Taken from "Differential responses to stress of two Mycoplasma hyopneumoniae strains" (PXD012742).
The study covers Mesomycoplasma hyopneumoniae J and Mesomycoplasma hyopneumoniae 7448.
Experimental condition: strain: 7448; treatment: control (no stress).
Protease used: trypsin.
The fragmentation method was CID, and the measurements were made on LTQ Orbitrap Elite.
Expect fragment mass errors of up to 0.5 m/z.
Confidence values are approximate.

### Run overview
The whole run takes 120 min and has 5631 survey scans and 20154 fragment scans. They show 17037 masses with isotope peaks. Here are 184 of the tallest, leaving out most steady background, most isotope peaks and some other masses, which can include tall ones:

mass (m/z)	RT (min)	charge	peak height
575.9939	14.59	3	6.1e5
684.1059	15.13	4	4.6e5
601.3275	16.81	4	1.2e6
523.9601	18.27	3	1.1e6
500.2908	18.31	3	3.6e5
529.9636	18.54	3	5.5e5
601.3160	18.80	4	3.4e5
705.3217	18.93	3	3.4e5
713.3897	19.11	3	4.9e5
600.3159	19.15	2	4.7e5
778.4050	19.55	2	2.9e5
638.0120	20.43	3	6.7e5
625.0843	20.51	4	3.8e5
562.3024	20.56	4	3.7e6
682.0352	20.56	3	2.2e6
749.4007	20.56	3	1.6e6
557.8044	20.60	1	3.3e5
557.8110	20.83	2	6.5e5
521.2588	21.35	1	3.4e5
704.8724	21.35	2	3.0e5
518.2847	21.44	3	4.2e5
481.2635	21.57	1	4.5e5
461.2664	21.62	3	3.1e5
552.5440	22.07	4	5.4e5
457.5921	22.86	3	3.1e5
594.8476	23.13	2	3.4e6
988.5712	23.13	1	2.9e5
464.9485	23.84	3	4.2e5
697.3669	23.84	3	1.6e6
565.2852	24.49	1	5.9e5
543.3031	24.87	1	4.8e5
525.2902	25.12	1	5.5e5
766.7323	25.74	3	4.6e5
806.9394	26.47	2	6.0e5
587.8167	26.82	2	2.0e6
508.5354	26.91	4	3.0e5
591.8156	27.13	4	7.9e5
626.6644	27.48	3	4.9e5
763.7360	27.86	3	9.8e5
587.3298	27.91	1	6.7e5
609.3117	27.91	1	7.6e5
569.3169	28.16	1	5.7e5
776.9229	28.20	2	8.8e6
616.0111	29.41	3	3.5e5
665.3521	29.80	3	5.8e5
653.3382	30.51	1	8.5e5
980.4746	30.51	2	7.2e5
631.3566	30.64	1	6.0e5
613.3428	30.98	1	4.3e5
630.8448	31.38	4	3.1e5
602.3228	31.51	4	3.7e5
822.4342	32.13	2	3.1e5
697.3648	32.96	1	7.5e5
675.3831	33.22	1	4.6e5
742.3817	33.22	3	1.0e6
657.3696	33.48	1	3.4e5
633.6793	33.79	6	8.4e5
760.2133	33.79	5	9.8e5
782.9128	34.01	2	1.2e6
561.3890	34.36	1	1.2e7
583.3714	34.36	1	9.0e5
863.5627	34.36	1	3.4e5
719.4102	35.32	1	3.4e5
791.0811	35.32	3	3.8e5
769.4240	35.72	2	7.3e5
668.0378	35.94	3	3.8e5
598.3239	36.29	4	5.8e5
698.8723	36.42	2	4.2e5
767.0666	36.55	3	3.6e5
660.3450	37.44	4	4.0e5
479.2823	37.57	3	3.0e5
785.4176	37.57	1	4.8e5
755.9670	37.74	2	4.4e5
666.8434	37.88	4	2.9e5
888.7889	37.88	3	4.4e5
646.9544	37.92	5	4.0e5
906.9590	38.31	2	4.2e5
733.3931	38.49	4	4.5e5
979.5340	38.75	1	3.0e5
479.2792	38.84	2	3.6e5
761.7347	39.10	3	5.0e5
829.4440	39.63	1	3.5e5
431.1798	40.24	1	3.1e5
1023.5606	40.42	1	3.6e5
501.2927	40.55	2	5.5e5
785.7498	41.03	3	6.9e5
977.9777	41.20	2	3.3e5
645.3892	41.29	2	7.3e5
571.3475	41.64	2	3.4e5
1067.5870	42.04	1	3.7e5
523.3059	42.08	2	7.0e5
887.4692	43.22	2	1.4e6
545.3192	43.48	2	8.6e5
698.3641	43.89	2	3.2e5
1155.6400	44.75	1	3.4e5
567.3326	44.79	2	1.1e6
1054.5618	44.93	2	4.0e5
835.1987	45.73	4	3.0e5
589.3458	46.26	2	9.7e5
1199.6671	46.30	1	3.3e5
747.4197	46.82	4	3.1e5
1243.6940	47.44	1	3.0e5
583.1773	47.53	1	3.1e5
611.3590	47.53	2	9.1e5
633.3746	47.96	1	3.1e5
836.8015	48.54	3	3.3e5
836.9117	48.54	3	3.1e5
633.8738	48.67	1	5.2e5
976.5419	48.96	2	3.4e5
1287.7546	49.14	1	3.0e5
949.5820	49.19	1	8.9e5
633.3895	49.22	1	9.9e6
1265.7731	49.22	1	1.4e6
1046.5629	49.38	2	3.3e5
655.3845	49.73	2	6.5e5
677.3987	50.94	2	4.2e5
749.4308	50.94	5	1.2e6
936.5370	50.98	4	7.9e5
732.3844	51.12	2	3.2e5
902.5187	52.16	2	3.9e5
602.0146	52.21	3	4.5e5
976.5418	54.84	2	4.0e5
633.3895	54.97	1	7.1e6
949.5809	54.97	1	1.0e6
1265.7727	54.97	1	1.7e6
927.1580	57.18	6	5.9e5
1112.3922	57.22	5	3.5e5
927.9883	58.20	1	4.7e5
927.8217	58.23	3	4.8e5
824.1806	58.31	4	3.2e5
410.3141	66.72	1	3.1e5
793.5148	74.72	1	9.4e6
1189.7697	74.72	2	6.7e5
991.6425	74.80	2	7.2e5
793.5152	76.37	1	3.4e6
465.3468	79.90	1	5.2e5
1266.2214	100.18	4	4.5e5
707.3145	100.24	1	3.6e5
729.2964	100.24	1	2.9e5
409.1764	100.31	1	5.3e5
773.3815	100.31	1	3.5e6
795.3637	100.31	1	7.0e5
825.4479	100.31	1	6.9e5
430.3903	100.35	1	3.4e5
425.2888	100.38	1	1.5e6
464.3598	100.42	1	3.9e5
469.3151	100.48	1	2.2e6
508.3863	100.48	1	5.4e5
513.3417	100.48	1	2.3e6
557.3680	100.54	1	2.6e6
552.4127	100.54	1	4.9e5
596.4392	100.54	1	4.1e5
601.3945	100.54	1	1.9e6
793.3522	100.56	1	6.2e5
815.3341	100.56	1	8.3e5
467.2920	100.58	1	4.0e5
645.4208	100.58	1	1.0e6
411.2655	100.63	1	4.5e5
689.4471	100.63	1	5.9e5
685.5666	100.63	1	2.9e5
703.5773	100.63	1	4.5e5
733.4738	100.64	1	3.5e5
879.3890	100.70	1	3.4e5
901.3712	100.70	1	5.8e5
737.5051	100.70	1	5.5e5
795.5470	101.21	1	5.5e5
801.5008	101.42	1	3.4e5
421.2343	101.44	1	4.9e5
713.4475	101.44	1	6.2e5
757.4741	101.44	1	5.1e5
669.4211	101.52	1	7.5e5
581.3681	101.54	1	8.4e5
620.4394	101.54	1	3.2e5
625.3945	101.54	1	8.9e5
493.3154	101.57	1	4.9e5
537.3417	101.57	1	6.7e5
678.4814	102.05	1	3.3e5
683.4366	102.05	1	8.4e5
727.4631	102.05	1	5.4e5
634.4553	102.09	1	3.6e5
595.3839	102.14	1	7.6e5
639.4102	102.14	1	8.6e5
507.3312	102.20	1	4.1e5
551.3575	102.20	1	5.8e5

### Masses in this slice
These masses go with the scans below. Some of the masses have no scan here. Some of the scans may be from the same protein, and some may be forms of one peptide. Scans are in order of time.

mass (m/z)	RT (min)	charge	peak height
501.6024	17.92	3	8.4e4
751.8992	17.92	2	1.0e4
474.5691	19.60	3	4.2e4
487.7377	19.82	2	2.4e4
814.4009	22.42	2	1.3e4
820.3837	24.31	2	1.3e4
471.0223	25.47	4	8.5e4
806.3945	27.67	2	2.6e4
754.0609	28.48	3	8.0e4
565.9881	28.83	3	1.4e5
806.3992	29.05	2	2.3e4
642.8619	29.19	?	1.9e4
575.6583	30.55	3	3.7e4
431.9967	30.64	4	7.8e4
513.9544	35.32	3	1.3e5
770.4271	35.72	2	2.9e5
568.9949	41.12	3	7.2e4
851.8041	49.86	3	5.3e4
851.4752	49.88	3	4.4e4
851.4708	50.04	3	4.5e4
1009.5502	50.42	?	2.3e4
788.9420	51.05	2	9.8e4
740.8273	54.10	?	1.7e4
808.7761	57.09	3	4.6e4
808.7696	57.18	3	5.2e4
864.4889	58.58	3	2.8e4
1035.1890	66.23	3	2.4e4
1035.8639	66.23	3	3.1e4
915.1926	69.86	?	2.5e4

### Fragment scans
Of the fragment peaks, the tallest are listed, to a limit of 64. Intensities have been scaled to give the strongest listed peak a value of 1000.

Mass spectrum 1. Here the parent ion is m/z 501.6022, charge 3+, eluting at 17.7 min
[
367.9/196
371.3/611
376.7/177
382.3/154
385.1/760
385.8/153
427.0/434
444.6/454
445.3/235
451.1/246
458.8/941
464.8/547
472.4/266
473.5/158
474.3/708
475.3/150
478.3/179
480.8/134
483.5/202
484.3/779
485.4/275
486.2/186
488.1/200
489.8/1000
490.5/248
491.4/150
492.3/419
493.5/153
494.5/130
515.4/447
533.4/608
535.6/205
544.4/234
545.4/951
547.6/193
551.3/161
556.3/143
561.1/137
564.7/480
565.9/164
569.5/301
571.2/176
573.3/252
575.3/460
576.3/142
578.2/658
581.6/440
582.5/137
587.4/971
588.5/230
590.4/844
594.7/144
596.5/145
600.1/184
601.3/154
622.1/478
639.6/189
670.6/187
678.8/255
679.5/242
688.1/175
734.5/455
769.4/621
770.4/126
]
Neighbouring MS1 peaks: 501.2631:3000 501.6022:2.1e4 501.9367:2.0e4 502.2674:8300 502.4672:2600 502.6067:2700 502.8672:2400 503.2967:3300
Peak identities: {"y4": 474.3, "y5": 587.4, "y6": 734.5, "y6(2+)": 367.9, "y8(2+)": 464.8, "y9(2+)": 533.4, "y10(2+)": 590.4, "b5": 575.3, "b7": 769.4, "b7(2+)": 385.1, "b8(2+)": 458.8, "b9(2+)": 515.4, "b10(2+)": 564.7, "b11(2+)": 622.1, "y4 iso1": 475.3, "b5 iso1": 576.3, "y5 iso1": 588.5, "b7 iso1": 770.4}
Proposed peptide: (-17.03)-QLVNHGHFLVNNK - almost certain, 99%
Protein: Small ribosomal subunit protein uS4 (rpsD, Q4A7F0)

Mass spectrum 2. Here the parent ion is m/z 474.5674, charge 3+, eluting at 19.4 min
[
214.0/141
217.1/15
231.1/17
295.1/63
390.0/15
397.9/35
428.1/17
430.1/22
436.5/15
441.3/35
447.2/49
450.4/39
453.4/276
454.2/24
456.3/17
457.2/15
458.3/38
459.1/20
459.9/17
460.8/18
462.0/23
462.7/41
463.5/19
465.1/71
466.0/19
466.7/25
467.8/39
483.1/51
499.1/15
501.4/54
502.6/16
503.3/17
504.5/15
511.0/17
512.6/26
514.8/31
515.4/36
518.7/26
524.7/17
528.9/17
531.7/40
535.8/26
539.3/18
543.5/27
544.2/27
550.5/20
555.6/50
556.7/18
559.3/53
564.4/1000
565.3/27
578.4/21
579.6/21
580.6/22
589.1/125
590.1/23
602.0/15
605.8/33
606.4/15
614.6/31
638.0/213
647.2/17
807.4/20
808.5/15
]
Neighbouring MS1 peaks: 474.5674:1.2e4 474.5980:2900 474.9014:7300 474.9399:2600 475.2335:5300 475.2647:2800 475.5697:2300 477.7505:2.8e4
Peak identities: {"y3": 450.4, "y4": 578.4, "y6(2+)": 397.9, "y8(2+)": 483.1, "y9(2+)": 564.4, "y10(2+)": 638.0, "b2": 295.1, "b3": 458.3, "b4": 515.4}
Proposed peptide: FM(+15.99)YGLSEKQFR - almost certain, 99%
Protein: Small ribosomal subunit protein uS4 (rpsD, Q4A7F0)

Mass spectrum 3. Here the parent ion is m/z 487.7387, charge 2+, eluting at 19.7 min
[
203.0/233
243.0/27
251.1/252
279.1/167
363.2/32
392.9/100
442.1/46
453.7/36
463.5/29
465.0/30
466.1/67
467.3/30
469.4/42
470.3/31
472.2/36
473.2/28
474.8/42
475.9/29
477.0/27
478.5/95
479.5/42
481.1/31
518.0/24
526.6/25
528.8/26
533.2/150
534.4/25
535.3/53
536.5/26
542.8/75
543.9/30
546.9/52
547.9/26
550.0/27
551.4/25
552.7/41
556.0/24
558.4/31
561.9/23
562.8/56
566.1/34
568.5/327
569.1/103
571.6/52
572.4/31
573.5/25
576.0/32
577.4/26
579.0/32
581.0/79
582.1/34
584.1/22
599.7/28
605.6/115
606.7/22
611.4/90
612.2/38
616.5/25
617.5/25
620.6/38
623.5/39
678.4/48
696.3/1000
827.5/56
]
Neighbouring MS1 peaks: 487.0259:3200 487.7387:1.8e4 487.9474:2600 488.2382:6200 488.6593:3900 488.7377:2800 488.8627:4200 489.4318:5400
Peak identities: {"y3": 363.2, "y5": 533.2, "y6": 696.3, "y7": 827.5, "b2": 279.1, "b3": 442.1, "b4-18": 481.1, "a2": 251.1, "precursor-18(2+)": 478.5, "y5 iso1": 534.4}
Proposed peptide: FMYGLSEK - almost certain, 99%
Protein: Small ribosomal subunit protein uS4 (rpsD, Q4A7F0)

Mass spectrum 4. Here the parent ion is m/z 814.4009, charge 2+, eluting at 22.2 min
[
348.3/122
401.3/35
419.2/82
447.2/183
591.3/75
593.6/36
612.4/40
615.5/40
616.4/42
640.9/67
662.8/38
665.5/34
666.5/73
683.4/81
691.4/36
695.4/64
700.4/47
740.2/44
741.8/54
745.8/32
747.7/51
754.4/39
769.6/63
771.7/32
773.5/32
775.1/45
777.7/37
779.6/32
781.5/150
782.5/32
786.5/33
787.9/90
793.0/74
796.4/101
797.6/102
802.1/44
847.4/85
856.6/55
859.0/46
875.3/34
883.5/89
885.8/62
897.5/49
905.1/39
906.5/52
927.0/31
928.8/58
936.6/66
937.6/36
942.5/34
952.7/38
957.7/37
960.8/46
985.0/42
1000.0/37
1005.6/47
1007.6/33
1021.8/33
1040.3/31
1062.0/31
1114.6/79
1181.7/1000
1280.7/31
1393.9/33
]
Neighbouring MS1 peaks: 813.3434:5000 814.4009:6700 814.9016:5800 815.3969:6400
Peak identities: {"y7": 781.5, "y11": 1181.7, "y12": 1280.7, "y12(2+)": 640.9, "y13": 1393.9, "b3": 348.3, "b4": 447.2, "b6": 691.4, "b8": 847.4, "a4": 419.2, "y7 iso1": 782.5}
Proposed peptide: SM(+15.99)IVPM(+15.99)GVTAAEYAR - highly likely, 90%
Protein: ATP synthase beta chain (atpD-1, Q4A9L0)

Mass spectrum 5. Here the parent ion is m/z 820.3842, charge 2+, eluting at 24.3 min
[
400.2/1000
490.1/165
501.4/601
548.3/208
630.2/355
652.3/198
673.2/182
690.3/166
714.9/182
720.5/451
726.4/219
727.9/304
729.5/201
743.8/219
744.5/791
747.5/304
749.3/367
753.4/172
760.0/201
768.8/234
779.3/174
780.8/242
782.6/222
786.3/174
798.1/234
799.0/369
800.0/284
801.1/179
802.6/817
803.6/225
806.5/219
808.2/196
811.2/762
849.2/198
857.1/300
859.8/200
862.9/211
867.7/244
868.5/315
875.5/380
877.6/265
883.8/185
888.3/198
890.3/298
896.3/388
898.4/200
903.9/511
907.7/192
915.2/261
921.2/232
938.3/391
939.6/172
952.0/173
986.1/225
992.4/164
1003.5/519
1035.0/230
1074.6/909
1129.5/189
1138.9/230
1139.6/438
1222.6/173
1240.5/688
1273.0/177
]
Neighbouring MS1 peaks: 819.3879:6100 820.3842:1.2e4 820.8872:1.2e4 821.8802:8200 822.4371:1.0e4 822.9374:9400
Peak identities: {"y4": 400.2, "y5": 501.4, "y6": 630.2, "y7": 744.5, "y8": 875.5, "y9": 1003.5, "y10": 1074.6, "b8": 896.3, "b10": 1139.6, "b11": 1240.5, "b5-18": 548.3, "b7-18": 747.5, "b9-18": 992.4, "b11-18": 1222.6, "y13(2+) or y7-18": 726.4, "precursor-18(2+)": 811.2}
Proposed peptide: STMFVAQMNETPGAR - almost certain, 99%
Protein: ATP synthase beta chain (atpD-1, Q4A9L0)

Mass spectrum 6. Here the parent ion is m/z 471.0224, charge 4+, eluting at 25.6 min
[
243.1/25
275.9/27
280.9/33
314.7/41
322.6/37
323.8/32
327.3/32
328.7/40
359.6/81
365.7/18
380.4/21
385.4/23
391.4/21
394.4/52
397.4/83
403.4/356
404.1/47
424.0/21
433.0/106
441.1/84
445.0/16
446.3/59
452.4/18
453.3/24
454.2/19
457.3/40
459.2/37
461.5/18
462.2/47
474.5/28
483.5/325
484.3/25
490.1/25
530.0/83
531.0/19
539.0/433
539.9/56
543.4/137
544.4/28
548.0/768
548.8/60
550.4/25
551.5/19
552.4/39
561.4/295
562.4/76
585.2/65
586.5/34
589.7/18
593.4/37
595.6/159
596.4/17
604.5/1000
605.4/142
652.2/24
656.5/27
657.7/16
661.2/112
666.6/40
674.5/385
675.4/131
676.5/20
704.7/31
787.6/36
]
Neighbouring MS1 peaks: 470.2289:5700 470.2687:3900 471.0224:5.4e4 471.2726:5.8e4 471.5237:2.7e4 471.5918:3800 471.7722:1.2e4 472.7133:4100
Peak identities: {"y4": 403.4, "y5": 550.4, "y8(2+)": 433.0, "y9(2+)": 483.5, "y10(2+)": 548.0, "y11(2+)": 604.5, "y12(2+)": 661.2, "y12(3+)": 441.1, "b3": 327.3, "b5": 561.4, "b6": 674.5, "b7": 787.6, "y10-18(2+)": 539.0, "y11-18(2+)": 595.6, "b4-17": 457.3, "b5-18": 543.4, "b6-18": 656.5, "b5 iso1": 562.4, "b6 iso1": 675.4}
Proposed peptide: RLGFSILETGKEFAKGK - almost certain, 99%
Protein: Small ribosomal subunit protein uS4 (rpsD, Q4A7F0)

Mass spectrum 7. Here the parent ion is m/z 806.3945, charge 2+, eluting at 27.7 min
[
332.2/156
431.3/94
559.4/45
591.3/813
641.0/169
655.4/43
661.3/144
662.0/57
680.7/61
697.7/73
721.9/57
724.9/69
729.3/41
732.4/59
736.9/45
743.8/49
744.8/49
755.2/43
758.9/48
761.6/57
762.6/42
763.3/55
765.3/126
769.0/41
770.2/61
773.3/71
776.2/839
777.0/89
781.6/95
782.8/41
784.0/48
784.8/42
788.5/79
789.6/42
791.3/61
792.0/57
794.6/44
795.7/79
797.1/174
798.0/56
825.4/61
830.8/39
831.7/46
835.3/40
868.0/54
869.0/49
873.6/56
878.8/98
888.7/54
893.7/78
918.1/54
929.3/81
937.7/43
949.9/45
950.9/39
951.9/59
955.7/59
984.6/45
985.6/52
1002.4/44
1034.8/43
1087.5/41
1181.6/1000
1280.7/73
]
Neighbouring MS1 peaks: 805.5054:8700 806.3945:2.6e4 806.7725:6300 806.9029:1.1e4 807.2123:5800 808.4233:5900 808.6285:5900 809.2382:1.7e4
Against scan 4, the neutral mass is about 16.01 Da lighter. Recurring here: scan 4's y7, y11, y12 and y12(2+). Shifted by that mass: scan 4's b3 to 332.2, b4 to 431.3.
Peak identities: {"y7": 781.6, "y11": 1181.6, "y11(2+)": 591.3, "y12": 1280.7, "y12(2+)": 641.0, "b3": 332.2, "b4": 431.3, "b7": 732.4, "b10-18": 985.6, "precursor-18(2+)": 797.1}
Proposed peptide: SMIVPM(+15.99)GVTAAEYAR - almost certain, 99%
Protein: ATP synthase beta chain (atpD-1, Q4A9L0)

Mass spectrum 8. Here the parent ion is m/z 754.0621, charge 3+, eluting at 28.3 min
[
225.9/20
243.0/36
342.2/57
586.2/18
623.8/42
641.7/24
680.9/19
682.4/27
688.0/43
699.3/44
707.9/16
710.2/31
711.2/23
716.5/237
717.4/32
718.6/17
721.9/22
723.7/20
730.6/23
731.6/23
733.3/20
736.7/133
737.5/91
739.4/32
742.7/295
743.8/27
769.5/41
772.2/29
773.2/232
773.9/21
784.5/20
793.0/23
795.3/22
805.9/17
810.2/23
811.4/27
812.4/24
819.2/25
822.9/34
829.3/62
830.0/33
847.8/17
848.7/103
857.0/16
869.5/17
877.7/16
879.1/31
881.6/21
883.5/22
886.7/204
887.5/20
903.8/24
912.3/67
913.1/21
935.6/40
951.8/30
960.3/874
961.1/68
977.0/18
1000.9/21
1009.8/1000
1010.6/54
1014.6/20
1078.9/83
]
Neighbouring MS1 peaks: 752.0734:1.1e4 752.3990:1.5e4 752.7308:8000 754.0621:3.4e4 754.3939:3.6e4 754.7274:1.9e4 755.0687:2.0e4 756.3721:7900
Peak identities: {"y10(2+)": 623.8, "y11(2+)": 688.0, "y13(2+)": 773.2, "y15(2+)": 886.7, "y16(2+)": 960.3, "y17(2+)": 1009.8, "b2": 243.0, "b3": 342.2, "b6-17": 699.3, "b7-18": 811.4, "y12(2+) or b6": 716.5}
Proposed peptide: NQVFNILGQSQNTPQYRPR - highly likely, 90%
Protein: ATP synthase beta chain (atpD-1, Q4A9L0)

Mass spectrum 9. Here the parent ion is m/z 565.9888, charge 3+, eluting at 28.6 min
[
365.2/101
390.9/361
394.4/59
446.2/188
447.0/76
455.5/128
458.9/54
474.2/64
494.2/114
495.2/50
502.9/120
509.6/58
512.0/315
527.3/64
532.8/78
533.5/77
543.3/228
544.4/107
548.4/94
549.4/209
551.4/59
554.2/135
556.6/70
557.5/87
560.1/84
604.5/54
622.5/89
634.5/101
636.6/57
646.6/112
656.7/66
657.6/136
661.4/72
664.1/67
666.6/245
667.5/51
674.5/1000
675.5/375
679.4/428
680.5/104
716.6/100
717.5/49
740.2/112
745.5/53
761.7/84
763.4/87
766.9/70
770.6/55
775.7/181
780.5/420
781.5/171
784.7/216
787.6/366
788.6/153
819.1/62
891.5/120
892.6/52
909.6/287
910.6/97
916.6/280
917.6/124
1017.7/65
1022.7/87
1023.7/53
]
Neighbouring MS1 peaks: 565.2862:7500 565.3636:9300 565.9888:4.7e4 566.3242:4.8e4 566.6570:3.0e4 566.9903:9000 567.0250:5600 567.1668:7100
Against scan 6, the neutral mass is about 185.12 Da lighter. Shared peaks include scan 6's b6 and b7. Shifted by that mass, divided by the ion's charge: scan 6's y5 to 365.2 (y3 here), y9(2+) to 390.9 (y7(2+) here), y10(2+) to 455.5 (y8(2+) here), y11(2+) to 512.0 (y9(2+) here).
Peak identities: {"y3": 365.2, "y5": 622.5, "y6": 679.4, "y7": 780.5, "y7(2+)": 390.9, "y8": 909.6, "y8(2+)": 455.5, "y9": 1022.7, "y9(2+)": 512.0, "b6": 674.5, "b7": 787.6, "b7(2+)": 394.4, "b8": 916.6, "b8(2+)": 458.9, "b9": 1017.7, "b12(2+)": 666.6, "b13(2+)": 740.2, "b14(2+)": 775.7, "y6-18": 661.4, "y8-18": 891.5, "y9-18(2+)": 502.9, "b5-18": 543.3, "b12-18(2+)": 657.6, "b6 iso1": 675.5, "y6 iso1": 680.5, "y7 iso1": 781.5, "b7 iso1": 788.6, "y8-18 iso1": 892.6, "y8 iso1": 910.6, "b8 iso1": 917.6, "y9 iso1": 1023.7}
Proposed peptide: RLGFSILETGKEFAK - almost certain, 99%
Protein: Small ribosomal subunit protein uS4 (rpsD, Q4A7F0)

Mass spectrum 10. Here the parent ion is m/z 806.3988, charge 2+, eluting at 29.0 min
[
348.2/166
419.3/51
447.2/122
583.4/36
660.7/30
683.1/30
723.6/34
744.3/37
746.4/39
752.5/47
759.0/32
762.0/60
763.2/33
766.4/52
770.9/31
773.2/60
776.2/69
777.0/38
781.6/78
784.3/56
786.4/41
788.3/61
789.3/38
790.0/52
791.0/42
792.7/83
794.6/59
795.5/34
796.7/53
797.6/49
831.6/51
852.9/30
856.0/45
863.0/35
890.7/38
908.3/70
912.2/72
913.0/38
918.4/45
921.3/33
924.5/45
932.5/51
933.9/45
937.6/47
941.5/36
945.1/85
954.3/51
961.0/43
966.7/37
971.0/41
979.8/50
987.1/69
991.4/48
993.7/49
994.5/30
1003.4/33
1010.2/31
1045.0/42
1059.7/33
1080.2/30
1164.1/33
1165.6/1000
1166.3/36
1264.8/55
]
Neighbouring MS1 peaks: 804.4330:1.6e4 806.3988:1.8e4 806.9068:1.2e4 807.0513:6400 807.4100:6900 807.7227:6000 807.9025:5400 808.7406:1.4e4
Against scan 4, the neutral mass is about 16.00 Da lighter. The peaks in common include scan 4's b3, b4 and y7. Shifted by that mass: scan 4's b8 to 831.6, y11 to 1165.6, y12 to 1264.8.
Peak identities: {"y7": 781.6, "y9": 937.6, "y11": 1165.6, "y12": 1264.8, "b3": 348.2, "b4": 447.2, "b8": 831.6, "b9": 932.5, "a4": 419.3}
Proposed peptide: SM(+15.99)IVPMGVTAAEYAR - almost certain, 99%
Protein: ATP synthase beta chain (atpD-1, Q4A9L0)

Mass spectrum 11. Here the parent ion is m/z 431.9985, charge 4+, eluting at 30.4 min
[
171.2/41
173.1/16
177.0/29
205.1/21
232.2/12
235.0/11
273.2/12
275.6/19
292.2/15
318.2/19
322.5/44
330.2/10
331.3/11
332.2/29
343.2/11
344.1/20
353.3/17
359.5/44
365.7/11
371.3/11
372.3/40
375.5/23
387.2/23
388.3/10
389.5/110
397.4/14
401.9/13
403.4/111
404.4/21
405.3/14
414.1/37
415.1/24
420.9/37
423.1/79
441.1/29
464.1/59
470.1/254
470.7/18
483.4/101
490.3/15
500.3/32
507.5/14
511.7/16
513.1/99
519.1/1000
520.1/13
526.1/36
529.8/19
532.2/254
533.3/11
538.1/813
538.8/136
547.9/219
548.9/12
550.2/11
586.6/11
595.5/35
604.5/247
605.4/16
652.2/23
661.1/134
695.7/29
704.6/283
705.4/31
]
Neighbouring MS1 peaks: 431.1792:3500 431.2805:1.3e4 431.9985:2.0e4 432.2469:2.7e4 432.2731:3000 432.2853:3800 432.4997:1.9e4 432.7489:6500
Against scan 6, the neutral mass is about 156.10 Da lighter. The peaks in common include scan 6's y9(2+), y10(2+), y11(2+) and y12(2+). Moved by the same mass: scan 6's b3 to 171.2 (b2 here).
Peak identities: {"y3": 332.2, "y9(2+)": 483.4, "y10(2+)": 547.9, "y11(2+)": 604.5, "y12(2+)": 661.1, "y13(2+)": 704.6, "y13(3+)": 470.1, "y14(3+)": 519.1, "y15(3+)": 538.1, "b2": 171.2, "y10-18(2+)": 538.8, "b4-18": 387.2, "b5-18": 500.3, "y4 or y11(3+)": 403.4, "y15-18(3+) or y5-18": 532.2}
Proposed peptide: LGFSILETGKEFAKGK - almost certain, 99%
Protein: Small ribosomal subunit protein uS4 (rpsD, Q4A7F0)

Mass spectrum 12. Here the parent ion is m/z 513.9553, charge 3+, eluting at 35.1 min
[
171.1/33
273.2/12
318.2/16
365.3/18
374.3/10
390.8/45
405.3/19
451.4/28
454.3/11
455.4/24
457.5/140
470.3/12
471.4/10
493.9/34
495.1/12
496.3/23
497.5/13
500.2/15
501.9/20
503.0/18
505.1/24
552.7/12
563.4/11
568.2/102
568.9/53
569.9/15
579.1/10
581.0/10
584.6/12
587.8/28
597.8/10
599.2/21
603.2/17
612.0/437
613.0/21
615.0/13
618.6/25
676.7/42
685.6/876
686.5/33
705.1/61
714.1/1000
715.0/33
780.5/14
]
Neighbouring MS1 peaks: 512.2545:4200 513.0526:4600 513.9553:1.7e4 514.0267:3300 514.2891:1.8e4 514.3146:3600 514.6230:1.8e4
Compared with scan 11, the neutral mass is about 185.12 Da lighter. Recurring here: that scan's b2. Moved by the same mass, divided by the ion's charge: scan 11's y9(2+) to 390.8 (y7(2+) here), y10(2+) to 455.4 (y8(2+) here), y12(2+) to 568.2 (y10(2+) here), y13(2+) to 612.0 (y11(2+) here), y14(3+) to 457.5 (y12(3+) here).
Peak identities: {"y7(2+)": 390.8, "y8(2+)": 455.4, "y10(2+)": 568.2, "y11(2+)": 612.0, "y12(2+)": 685.6, "y12(3+)": 457.5, "y13(2+)": 714.1, "b2": 171.1}
Proposed peptide: LGFSILETGKEFAK - almost certain, 99%
Protein: Small ribosomal subunit protein uS4 (rpsD, Q4A7F0)

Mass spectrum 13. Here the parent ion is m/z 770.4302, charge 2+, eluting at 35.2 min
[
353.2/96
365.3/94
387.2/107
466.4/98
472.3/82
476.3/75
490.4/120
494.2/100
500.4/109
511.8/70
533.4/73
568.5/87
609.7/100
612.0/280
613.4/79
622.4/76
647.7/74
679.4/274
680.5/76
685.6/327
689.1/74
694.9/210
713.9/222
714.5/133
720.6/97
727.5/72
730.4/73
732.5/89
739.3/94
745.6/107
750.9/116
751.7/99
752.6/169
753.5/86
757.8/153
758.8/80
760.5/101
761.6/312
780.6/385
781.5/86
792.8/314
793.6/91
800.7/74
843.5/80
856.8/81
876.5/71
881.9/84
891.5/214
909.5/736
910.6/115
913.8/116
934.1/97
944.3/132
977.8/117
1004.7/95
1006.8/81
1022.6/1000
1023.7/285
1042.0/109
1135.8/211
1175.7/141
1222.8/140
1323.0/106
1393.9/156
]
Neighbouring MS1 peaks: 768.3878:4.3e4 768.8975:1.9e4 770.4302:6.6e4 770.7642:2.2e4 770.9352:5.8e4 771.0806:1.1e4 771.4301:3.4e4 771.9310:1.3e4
Same neutral mass as scan 12, in a different charge state and at about the same time. The peaks in common include scan 12's y10(2+), y11(2+) and y12(2+).
Peak identities: {"y3": 365.3, "y4": 494.2, "y5": 622.4, "y6": 679.4, "y7": 780.6, "y8": 909.5, "y9": 1022.6, "y9(2+)": 511.8, "y10": 1135.8, "y10(2+)": 568.5, "y11": 1222.8, "y11(2+)": 612.0, "y12(2+)": 685.6, "b7": 760.5, "b11": 1175.7, "b13": 1393.9, "y4-18": 476.3, "y8-18": 891.5, "b4-18": 387.2, "b5-18": 500.4, "b6-18": 613.4, "b8-18": 843.5, "a5": 490.4, "a7": 732.5, "precursor-18(2+)": 761.6, "y6 iso1": 680.5, "y7 iso1": 781.5, "y8 iso1": 910.6, "y9 iso1": 1023.7}
Proposed peptide: LGFSILETGKEFAK - almost certain, 99%
Protein: Small ribosomal subunit protein uS4 (rpsD, Q4A7F0)

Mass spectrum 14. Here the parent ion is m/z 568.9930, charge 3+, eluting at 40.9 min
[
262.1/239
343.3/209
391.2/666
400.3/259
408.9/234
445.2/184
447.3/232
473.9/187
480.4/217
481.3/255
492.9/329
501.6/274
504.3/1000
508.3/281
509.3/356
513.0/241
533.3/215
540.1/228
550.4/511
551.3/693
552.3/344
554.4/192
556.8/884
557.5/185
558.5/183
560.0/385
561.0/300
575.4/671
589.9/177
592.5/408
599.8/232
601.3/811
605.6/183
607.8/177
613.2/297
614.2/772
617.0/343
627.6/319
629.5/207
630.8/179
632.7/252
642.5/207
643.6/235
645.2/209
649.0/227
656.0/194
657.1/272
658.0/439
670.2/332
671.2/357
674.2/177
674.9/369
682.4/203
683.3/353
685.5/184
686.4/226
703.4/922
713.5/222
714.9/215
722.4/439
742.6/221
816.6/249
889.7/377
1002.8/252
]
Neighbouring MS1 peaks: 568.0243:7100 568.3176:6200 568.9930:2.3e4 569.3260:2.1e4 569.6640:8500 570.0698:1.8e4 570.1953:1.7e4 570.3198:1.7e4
Peak identities: {"y2": 262.1, "y3": 391.2, "y4": 504.3, "y5": 575.4, "y6": 703.4, "y7": 816.6, "y7(2+)": 408.9, "b4": 400.3, "b7": 629.5, "b9": 889.7, "b9(2+)": 445.2, "b10": 1002.8, "b12(2+)": 601.3, "b13(2+)": 658.0, "b14(2+)": 722.4, "y6-17": 686.4, "b13-18(2+)": 649.0, "b14-18(2+)": 713.5}
Proposed peptide: KTGIAGTLFLQALESR - almost certain, 99%
Protein: Small ribosomal subunit protein uS4 (rpsD, Q4A7F0)

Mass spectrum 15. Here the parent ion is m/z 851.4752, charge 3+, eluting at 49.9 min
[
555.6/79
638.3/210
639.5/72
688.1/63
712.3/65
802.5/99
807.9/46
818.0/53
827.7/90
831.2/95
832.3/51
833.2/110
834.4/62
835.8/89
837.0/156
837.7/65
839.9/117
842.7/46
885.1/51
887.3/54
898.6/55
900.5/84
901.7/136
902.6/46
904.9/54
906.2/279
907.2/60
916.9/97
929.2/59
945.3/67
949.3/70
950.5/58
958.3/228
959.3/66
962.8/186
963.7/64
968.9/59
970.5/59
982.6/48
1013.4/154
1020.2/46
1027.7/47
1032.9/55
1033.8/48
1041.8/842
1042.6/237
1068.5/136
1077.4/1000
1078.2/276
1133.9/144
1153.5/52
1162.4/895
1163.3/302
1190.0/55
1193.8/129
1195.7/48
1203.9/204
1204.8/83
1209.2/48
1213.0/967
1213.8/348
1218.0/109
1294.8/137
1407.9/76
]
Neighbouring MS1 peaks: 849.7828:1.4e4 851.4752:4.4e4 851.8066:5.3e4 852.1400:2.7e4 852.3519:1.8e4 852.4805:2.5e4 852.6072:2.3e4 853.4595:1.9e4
Peak identities: {"y5": 638.3, "y15(2+)": 906.2, "y16(2+)": 962.8, "y17(2+)": 1013.4, "y18(2+)": 1041.8, "y19(2+)": 1077.4, "y20(2+)": 1133.9, "y21(2+)": 1162.4, "y22(2+)": 1213.0, "b17(2+)": 900.5, "b18(2+)": 958.3, "y5 iso1": 639.5}
Proposed peptide: KTGIAGTLFLQALESRLDNSVYR - almost certain, 99%
Protein: Small ribosomal subunit protein uS4 (rpsD, Q4A7F0)

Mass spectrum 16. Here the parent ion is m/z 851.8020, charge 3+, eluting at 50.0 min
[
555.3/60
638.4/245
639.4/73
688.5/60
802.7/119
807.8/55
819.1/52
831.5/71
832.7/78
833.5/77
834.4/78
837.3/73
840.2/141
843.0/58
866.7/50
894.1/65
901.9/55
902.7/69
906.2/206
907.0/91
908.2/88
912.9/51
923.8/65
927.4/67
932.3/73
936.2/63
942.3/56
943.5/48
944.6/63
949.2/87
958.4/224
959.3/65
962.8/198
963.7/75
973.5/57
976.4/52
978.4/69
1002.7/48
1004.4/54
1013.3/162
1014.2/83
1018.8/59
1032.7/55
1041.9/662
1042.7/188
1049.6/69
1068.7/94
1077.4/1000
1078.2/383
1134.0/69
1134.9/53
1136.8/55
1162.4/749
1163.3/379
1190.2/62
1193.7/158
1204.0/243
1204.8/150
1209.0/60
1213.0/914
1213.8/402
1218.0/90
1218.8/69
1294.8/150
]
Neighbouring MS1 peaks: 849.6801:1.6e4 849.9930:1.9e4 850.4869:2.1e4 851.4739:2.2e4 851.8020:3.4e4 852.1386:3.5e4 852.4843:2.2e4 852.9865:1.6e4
Against scan 15, this peptide measures about 0.98 Da heavier. Shared peaks include that scan's b18(2+), y5, y16(2+), y18(2+), y19(2+), y21(2+) and y22(2+).
Peak identities: {"y5": 638.4, "y16(2+)": 962.8, "y18(2+)": 1041.9, "y19(2+)": 1077.4, "y21(2+)": 1162.4, "y22(2+)": 1213.0, "b10": 1002.7, "b18(2+)": 958.4, "b22(2+)": 1190.2, "y19-18(2+)": 1068.7, "y5 iso1": 639.4}
Proposed peptide: KTGIAGTLFLQ(+0.98)ALESRLDNSVYR - more likely than not, 75%; or KTGIAGTLFLQALESRLDNSVYR at M+1 - less likely, 10%
The extra dalton could be deamidation or an isotope peak.
Protein: Small ribosomal subunit protein uS4 (rpsD, Q4A7F0)

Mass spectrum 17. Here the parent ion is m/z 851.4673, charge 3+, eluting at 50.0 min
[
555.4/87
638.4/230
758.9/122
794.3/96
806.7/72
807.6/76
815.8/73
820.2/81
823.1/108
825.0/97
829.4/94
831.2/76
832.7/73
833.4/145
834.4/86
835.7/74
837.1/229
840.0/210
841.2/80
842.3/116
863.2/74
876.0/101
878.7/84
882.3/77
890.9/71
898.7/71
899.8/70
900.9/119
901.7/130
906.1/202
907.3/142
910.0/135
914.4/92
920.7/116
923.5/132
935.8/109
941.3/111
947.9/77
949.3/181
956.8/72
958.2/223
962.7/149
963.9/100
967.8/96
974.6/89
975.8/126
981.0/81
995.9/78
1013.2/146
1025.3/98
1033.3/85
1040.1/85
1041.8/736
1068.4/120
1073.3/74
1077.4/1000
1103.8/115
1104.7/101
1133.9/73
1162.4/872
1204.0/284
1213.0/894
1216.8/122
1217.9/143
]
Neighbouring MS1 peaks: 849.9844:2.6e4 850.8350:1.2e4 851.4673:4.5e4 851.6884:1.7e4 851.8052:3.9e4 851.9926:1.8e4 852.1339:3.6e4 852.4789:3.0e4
The same precursor as scan 15 and at about the same time. Recurring here: scan 15's y15(2+), y16(2+), y17(2+), y18(2+), y19(2+), y20(2+), y21(2+) and y22(2+).
Peak identities: {"y5": 638.4, "y14(2+)": 832.7, "y15(2+)": 906.1, "y16(2+)": 962.7, "y17(2+)": 1013.2, "y18(2+)": 1041.8, "y19(2+)": 1077.4, "y20(2+)": 1133.9, "y21(2+)": 1162.4, "y22(2+)": 1213.0, "b18(2+)": 958.2, "y9(2+) or y14(3+)": 555.4}
Proposed peptide: KTGIAGTLFLQALESRLDNSVYR - almost certain, 99%
Protein: Small ribosomal subunit protein uS4 (rpsD, Q4A7F0)

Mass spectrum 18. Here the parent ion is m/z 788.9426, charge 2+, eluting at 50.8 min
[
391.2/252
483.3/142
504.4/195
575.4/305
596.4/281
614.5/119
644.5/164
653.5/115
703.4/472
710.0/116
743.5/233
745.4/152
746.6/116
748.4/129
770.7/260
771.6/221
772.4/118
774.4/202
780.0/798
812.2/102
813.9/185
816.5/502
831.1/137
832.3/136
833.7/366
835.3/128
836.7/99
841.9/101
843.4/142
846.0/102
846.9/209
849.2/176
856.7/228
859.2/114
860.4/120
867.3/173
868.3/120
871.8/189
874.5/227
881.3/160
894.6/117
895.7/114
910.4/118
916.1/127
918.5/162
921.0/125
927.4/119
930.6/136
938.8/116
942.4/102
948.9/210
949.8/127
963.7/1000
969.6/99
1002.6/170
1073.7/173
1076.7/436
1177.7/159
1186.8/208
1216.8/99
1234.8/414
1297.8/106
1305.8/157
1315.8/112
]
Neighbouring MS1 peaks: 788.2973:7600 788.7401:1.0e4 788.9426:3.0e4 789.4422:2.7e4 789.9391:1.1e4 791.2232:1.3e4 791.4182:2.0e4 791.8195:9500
Relative to scan 14, this peptide measures about 128.09 Da lighter. Recurring here: that scan's y3, y4, y5, y6 and y7.
Peak identities: {"y3": 391.2, "y4": 504.4, "y5": 575.4, "y6": 703.4, "y7": 816.5, "y8": 963.7, "y9": 1076.7, "y10": 1177.7, "y11": 1234.8, "y12": 1305.8, "y12(2+)": 653.5, "y13(2+)": 710.0, "b7": 614.5, "b10": 1002.6, "b11": 1073.7, "b12": 1186.8, "b13": 1315.8, "b6-18": 483.3, "b7-18": 596.4, "b8-18": 743.5, "b13-18": 1297.8, "precursor-18(2+)": 780.0}
Proposed peptide: TGIAGTLFLQALESR - almost certain, 99%
Protein: Small ribosomal subunit protein uS4 (rpsD, Q4A7F0)

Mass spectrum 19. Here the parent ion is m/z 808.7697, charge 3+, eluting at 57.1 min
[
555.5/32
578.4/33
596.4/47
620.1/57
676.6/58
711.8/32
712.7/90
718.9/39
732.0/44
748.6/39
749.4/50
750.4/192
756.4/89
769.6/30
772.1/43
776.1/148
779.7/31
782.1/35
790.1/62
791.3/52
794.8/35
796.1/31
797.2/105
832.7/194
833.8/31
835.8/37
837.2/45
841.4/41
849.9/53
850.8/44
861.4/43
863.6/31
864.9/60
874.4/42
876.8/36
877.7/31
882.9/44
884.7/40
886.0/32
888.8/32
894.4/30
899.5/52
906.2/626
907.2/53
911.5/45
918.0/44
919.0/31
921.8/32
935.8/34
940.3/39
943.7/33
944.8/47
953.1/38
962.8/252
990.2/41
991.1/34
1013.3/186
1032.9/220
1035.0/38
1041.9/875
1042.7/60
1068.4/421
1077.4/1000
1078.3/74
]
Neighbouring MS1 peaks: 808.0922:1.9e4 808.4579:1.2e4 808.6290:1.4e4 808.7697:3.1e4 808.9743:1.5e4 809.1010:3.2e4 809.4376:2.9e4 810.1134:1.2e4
Relative to scan 17, the neutral mass is about 128.09 Da lighter. Recurring here: that scan's y14(2+), y15(2+), y16(2+), y17(2+), y18(2+) and y19(2+).
Peak identities: {"y13(2+)": 776.1, "y14(2+)": 832.7, "y15(2+)": 906.2, "y16(2+)": 962.8, "y17(2+)": 1013.3, "y18(2+)": 1041.9, "y19(2+)": 1077.4, "y20(3+)": 756.4, "y20-18(3+) or y20-17(3+)": 750.4, "y18-18(2+) or y18-17(2+)": 1032.9}
Proposed peptide: TGIAGTLFLQALESRLDNSVYR - almost certain, 99%
Protein: Small ribosomal subunit protein uS4 (rpsD, Q4A7F0)

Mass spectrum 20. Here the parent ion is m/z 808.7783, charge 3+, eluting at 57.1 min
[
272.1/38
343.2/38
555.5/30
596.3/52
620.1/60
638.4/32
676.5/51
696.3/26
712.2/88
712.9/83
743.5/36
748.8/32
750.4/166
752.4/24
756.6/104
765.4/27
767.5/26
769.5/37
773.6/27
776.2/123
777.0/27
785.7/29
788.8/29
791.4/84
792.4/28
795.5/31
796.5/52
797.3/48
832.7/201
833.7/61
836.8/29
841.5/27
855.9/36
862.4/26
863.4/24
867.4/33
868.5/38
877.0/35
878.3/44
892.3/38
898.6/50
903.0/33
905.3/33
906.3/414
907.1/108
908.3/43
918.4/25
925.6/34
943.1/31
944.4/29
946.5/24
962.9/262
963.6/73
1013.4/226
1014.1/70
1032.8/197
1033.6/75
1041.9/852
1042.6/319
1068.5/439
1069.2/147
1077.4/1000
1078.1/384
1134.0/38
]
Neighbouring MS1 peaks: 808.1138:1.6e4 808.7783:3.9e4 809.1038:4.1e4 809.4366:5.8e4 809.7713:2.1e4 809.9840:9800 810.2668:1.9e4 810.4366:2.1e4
Same precursor as scan 19 and at about the same time. Recurring here: scan 19's y13(2+), y14(2+), y15(2+), y16(2+), y17(2+), y18(2+), y19(2+) and y20(3+).
Peak identities: {"y5": 638.4, "y11(2+)": 676.5, "y12(2+)": 712.2, "y13(2+)": 776.2, "y14(2+)": 832.7, "y15(2+)": 906.3, "y16(2+)": 962.9, "y17(2+)": 1013.4, "y18(2+)": 1041.9, "y19(2+)": 1077.4, "y20(3+)": 756.6, "b3": 272.1, "b4": 343.2, "y18-18(2+)": 1032.8, "b7-18": 596.3, "b8-18": 743.5, "y20-18(3+) or y20-17(3+)": 750.4}
Proposed peptide: TGIAGTLFLQALESRLDNSVYR - almost certain, 99%
Protein: Small ribosomal subunit protein uS4 (rpsD, Q4A7F0)

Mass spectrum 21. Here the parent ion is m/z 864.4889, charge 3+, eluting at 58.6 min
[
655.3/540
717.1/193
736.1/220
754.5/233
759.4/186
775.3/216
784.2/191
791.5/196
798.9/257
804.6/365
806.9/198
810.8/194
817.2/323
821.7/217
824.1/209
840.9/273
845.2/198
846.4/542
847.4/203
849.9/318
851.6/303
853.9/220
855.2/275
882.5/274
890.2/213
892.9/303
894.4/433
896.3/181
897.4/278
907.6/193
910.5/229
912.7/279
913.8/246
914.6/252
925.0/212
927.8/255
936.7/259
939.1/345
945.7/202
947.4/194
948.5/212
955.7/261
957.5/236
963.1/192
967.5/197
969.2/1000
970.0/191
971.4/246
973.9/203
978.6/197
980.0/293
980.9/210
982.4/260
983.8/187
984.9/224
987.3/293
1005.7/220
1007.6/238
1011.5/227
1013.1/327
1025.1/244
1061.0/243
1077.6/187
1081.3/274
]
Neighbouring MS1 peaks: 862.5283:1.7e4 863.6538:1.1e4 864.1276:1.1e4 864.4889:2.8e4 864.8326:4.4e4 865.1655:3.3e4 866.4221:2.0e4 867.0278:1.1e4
Peak identities: {"y7": 655.3, "y8": 754.5, "y9": 882.5, "y14(2+)": 736.1, "y16(2+)": 849.9, "y18(2+)": 963.1, "b10": 894.4, "b11": 1007.6, "b16(2+)": 798.9, "b19(2+)": 969.2}
Proposed peptide: AAPIAVGSQVINTLNFLQVPVGPSAK - highly likely, 90%
Protein: ATP synthase beta chain (atpD-1, Q4A9L0)

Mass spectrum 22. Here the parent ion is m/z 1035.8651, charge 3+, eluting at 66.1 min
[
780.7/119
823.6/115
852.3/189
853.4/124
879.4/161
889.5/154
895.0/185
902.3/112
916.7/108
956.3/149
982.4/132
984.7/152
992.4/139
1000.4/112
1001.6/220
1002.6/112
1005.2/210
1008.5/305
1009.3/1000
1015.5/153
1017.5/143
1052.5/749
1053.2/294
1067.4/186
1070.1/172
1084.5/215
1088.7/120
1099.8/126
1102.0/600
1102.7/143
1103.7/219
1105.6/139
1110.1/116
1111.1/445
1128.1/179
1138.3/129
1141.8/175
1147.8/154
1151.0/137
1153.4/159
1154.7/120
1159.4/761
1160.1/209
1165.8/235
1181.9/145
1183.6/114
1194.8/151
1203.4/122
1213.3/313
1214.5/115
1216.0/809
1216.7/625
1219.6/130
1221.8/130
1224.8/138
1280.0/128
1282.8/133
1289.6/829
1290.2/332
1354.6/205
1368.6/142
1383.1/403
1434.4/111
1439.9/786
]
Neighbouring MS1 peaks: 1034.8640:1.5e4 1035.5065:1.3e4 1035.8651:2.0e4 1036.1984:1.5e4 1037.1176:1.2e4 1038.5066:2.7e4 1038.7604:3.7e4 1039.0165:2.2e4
Peak identities: {"y15(2+)": 852.3, "y16(2+)": 916.7, "y18(2+)": 1008.5, "y19(2+)": 1052.5, "y20(2+)": 1102.0, "y21(2+)": 1159.4, "y22(2+)": 1216.0, "y23(2+)": 1289.6, "b9": 1001.6, "y11 or b23-18(2+)": 1224.8, "b9 iso1": 1002.6}
Proposed peptide: IINGEFLDVSPSEFAFIGSVDDLFKKES at M+2 - more likely than not, 65%; or IIN(+0.98)GEFLDVSPSEFAFIGSVDDLFKKES at M+1 - less likely, 25%
The extra dalton could be deamidation or an isotope peak.
Protein: ATP synthase beta chain (atpD-1, Q4A9L0)

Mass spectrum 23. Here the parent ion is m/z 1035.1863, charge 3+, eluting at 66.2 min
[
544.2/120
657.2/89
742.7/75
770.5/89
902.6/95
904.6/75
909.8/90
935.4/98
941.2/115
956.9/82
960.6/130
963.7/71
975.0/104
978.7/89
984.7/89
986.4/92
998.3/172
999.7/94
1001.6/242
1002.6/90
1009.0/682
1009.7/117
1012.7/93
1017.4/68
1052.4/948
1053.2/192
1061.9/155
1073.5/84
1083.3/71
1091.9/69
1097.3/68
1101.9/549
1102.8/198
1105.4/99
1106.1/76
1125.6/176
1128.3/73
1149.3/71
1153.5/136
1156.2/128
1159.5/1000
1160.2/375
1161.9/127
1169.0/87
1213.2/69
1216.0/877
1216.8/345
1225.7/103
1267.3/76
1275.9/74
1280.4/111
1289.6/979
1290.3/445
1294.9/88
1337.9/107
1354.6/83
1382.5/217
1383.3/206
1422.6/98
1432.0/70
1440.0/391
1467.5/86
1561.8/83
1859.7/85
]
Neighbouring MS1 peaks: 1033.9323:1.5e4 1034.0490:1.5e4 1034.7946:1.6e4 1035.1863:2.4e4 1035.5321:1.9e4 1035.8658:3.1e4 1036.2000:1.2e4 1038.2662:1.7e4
Peak identities: {"y12": 1337.9, "y13(2+)": 742.7, "y19(2+)": 1052.4, "y20(2+)": 1101.9, "y21(2+)": 1159.5, "y22(2+)": 1216.0, "y23(2+)": 1289.6, "y25(2+)": 1382.5, "b8": 902.6, "b9": 1001.6, "b19(2+)": 1012.7, "b20(2+)": 1061.9, "b7-17": 770.5, "b20-18(2+)": 1053.2, "b9 iso1": 1002.6}
Proposed peptide: IINGEFLDVSPSEFAFIGSVDDLFKKES - highly likely, 90%
Protein: ATP synthase beta chain (atpD-1, Q4A9L0)

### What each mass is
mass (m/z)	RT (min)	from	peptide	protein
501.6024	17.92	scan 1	(-17.03)-QLVNHGHFLVNNK	rpsD
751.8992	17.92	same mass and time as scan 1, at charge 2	(-17.03)-QLVNHGHFLVNNK	rpsD
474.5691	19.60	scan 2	FM(+15.99)YGLSEKQFR	rpsD
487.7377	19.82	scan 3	FMYGLSEK	rpsD
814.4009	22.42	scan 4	SM(+15.99)IVPM(+15.99)GVTAAEYAR	atpD-1
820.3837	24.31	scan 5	STMFVAQMNETPGAR	atpD-1
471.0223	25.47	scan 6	RLGFSILETGKEFAKGK	rpsD
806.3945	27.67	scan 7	SMIVPM(+15.99)GVTAAEYAR	atpD-1
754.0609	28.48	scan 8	NQVFNILGQSQNTPQYRPR	atpD-1
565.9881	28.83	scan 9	RLGFSILETGKEFAK	rpsD
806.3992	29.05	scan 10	SM(+15.99)IVPMGVTAAEYAR	atpD-1
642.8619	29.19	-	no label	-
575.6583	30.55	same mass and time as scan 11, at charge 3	LGFSILETGKEFAKGK	rpsD
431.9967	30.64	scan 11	LGFSILETGKEFAKGK	rpsD
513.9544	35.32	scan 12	LGFSILETGKEFAK	rpsD
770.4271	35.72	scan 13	LGFSILETGKEFAK	rpsD
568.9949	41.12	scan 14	KTGIAGTLFLQALESR	rpsD
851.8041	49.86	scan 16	KTGIAGTLFLQ(+0.98)ALESRLDNSVYR (uncertain)	rpsD
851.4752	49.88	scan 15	KTGIAGTLFLQALESRLDNSVYR	rpsD
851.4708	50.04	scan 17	KTGIAGTLFLQALESRLDNSVYR	rpsD
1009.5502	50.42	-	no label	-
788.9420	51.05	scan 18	TGIAGTLFLQALESR	rpsD
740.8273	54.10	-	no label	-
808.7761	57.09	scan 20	TGIAGTLFLQALESRLDNSVYR	rpsD
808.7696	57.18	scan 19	TGIAGTLFLQALESRLDNSVYR	rpsD
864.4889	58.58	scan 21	AAPIAVGSQVINTLNFLQVPVGPSAK	atpD-1
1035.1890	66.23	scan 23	IINGEFLDVSPSEFAFIGSVDDLFKKES	atpD-1
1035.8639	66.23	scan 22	IINGEFLDVSPSEFAFIGSVDDLFKKES at M+2 (uncertain)	atpD-1
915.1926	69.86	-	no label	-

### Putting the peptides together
- Scans 1, 2, 3, 6, 9, 11, 12, 13, 14, 15, 16, 17, 18, 19 and 20: 11 peptides of Small ribosomal subunit protein uS4 (rpsD, Q4A7F0). These scans cover residues 14-30, 61-71, 80-102 and 114-126 of its 205 residues.
- Scans 4, 5, 7, 8, 10, 21, 22 and 23: 5 peptides of ATP synthase beta chain (atpD-1, Q4A9L0). These scans cover residues 27-71, 170-199 and 399-426 of its 426 residues.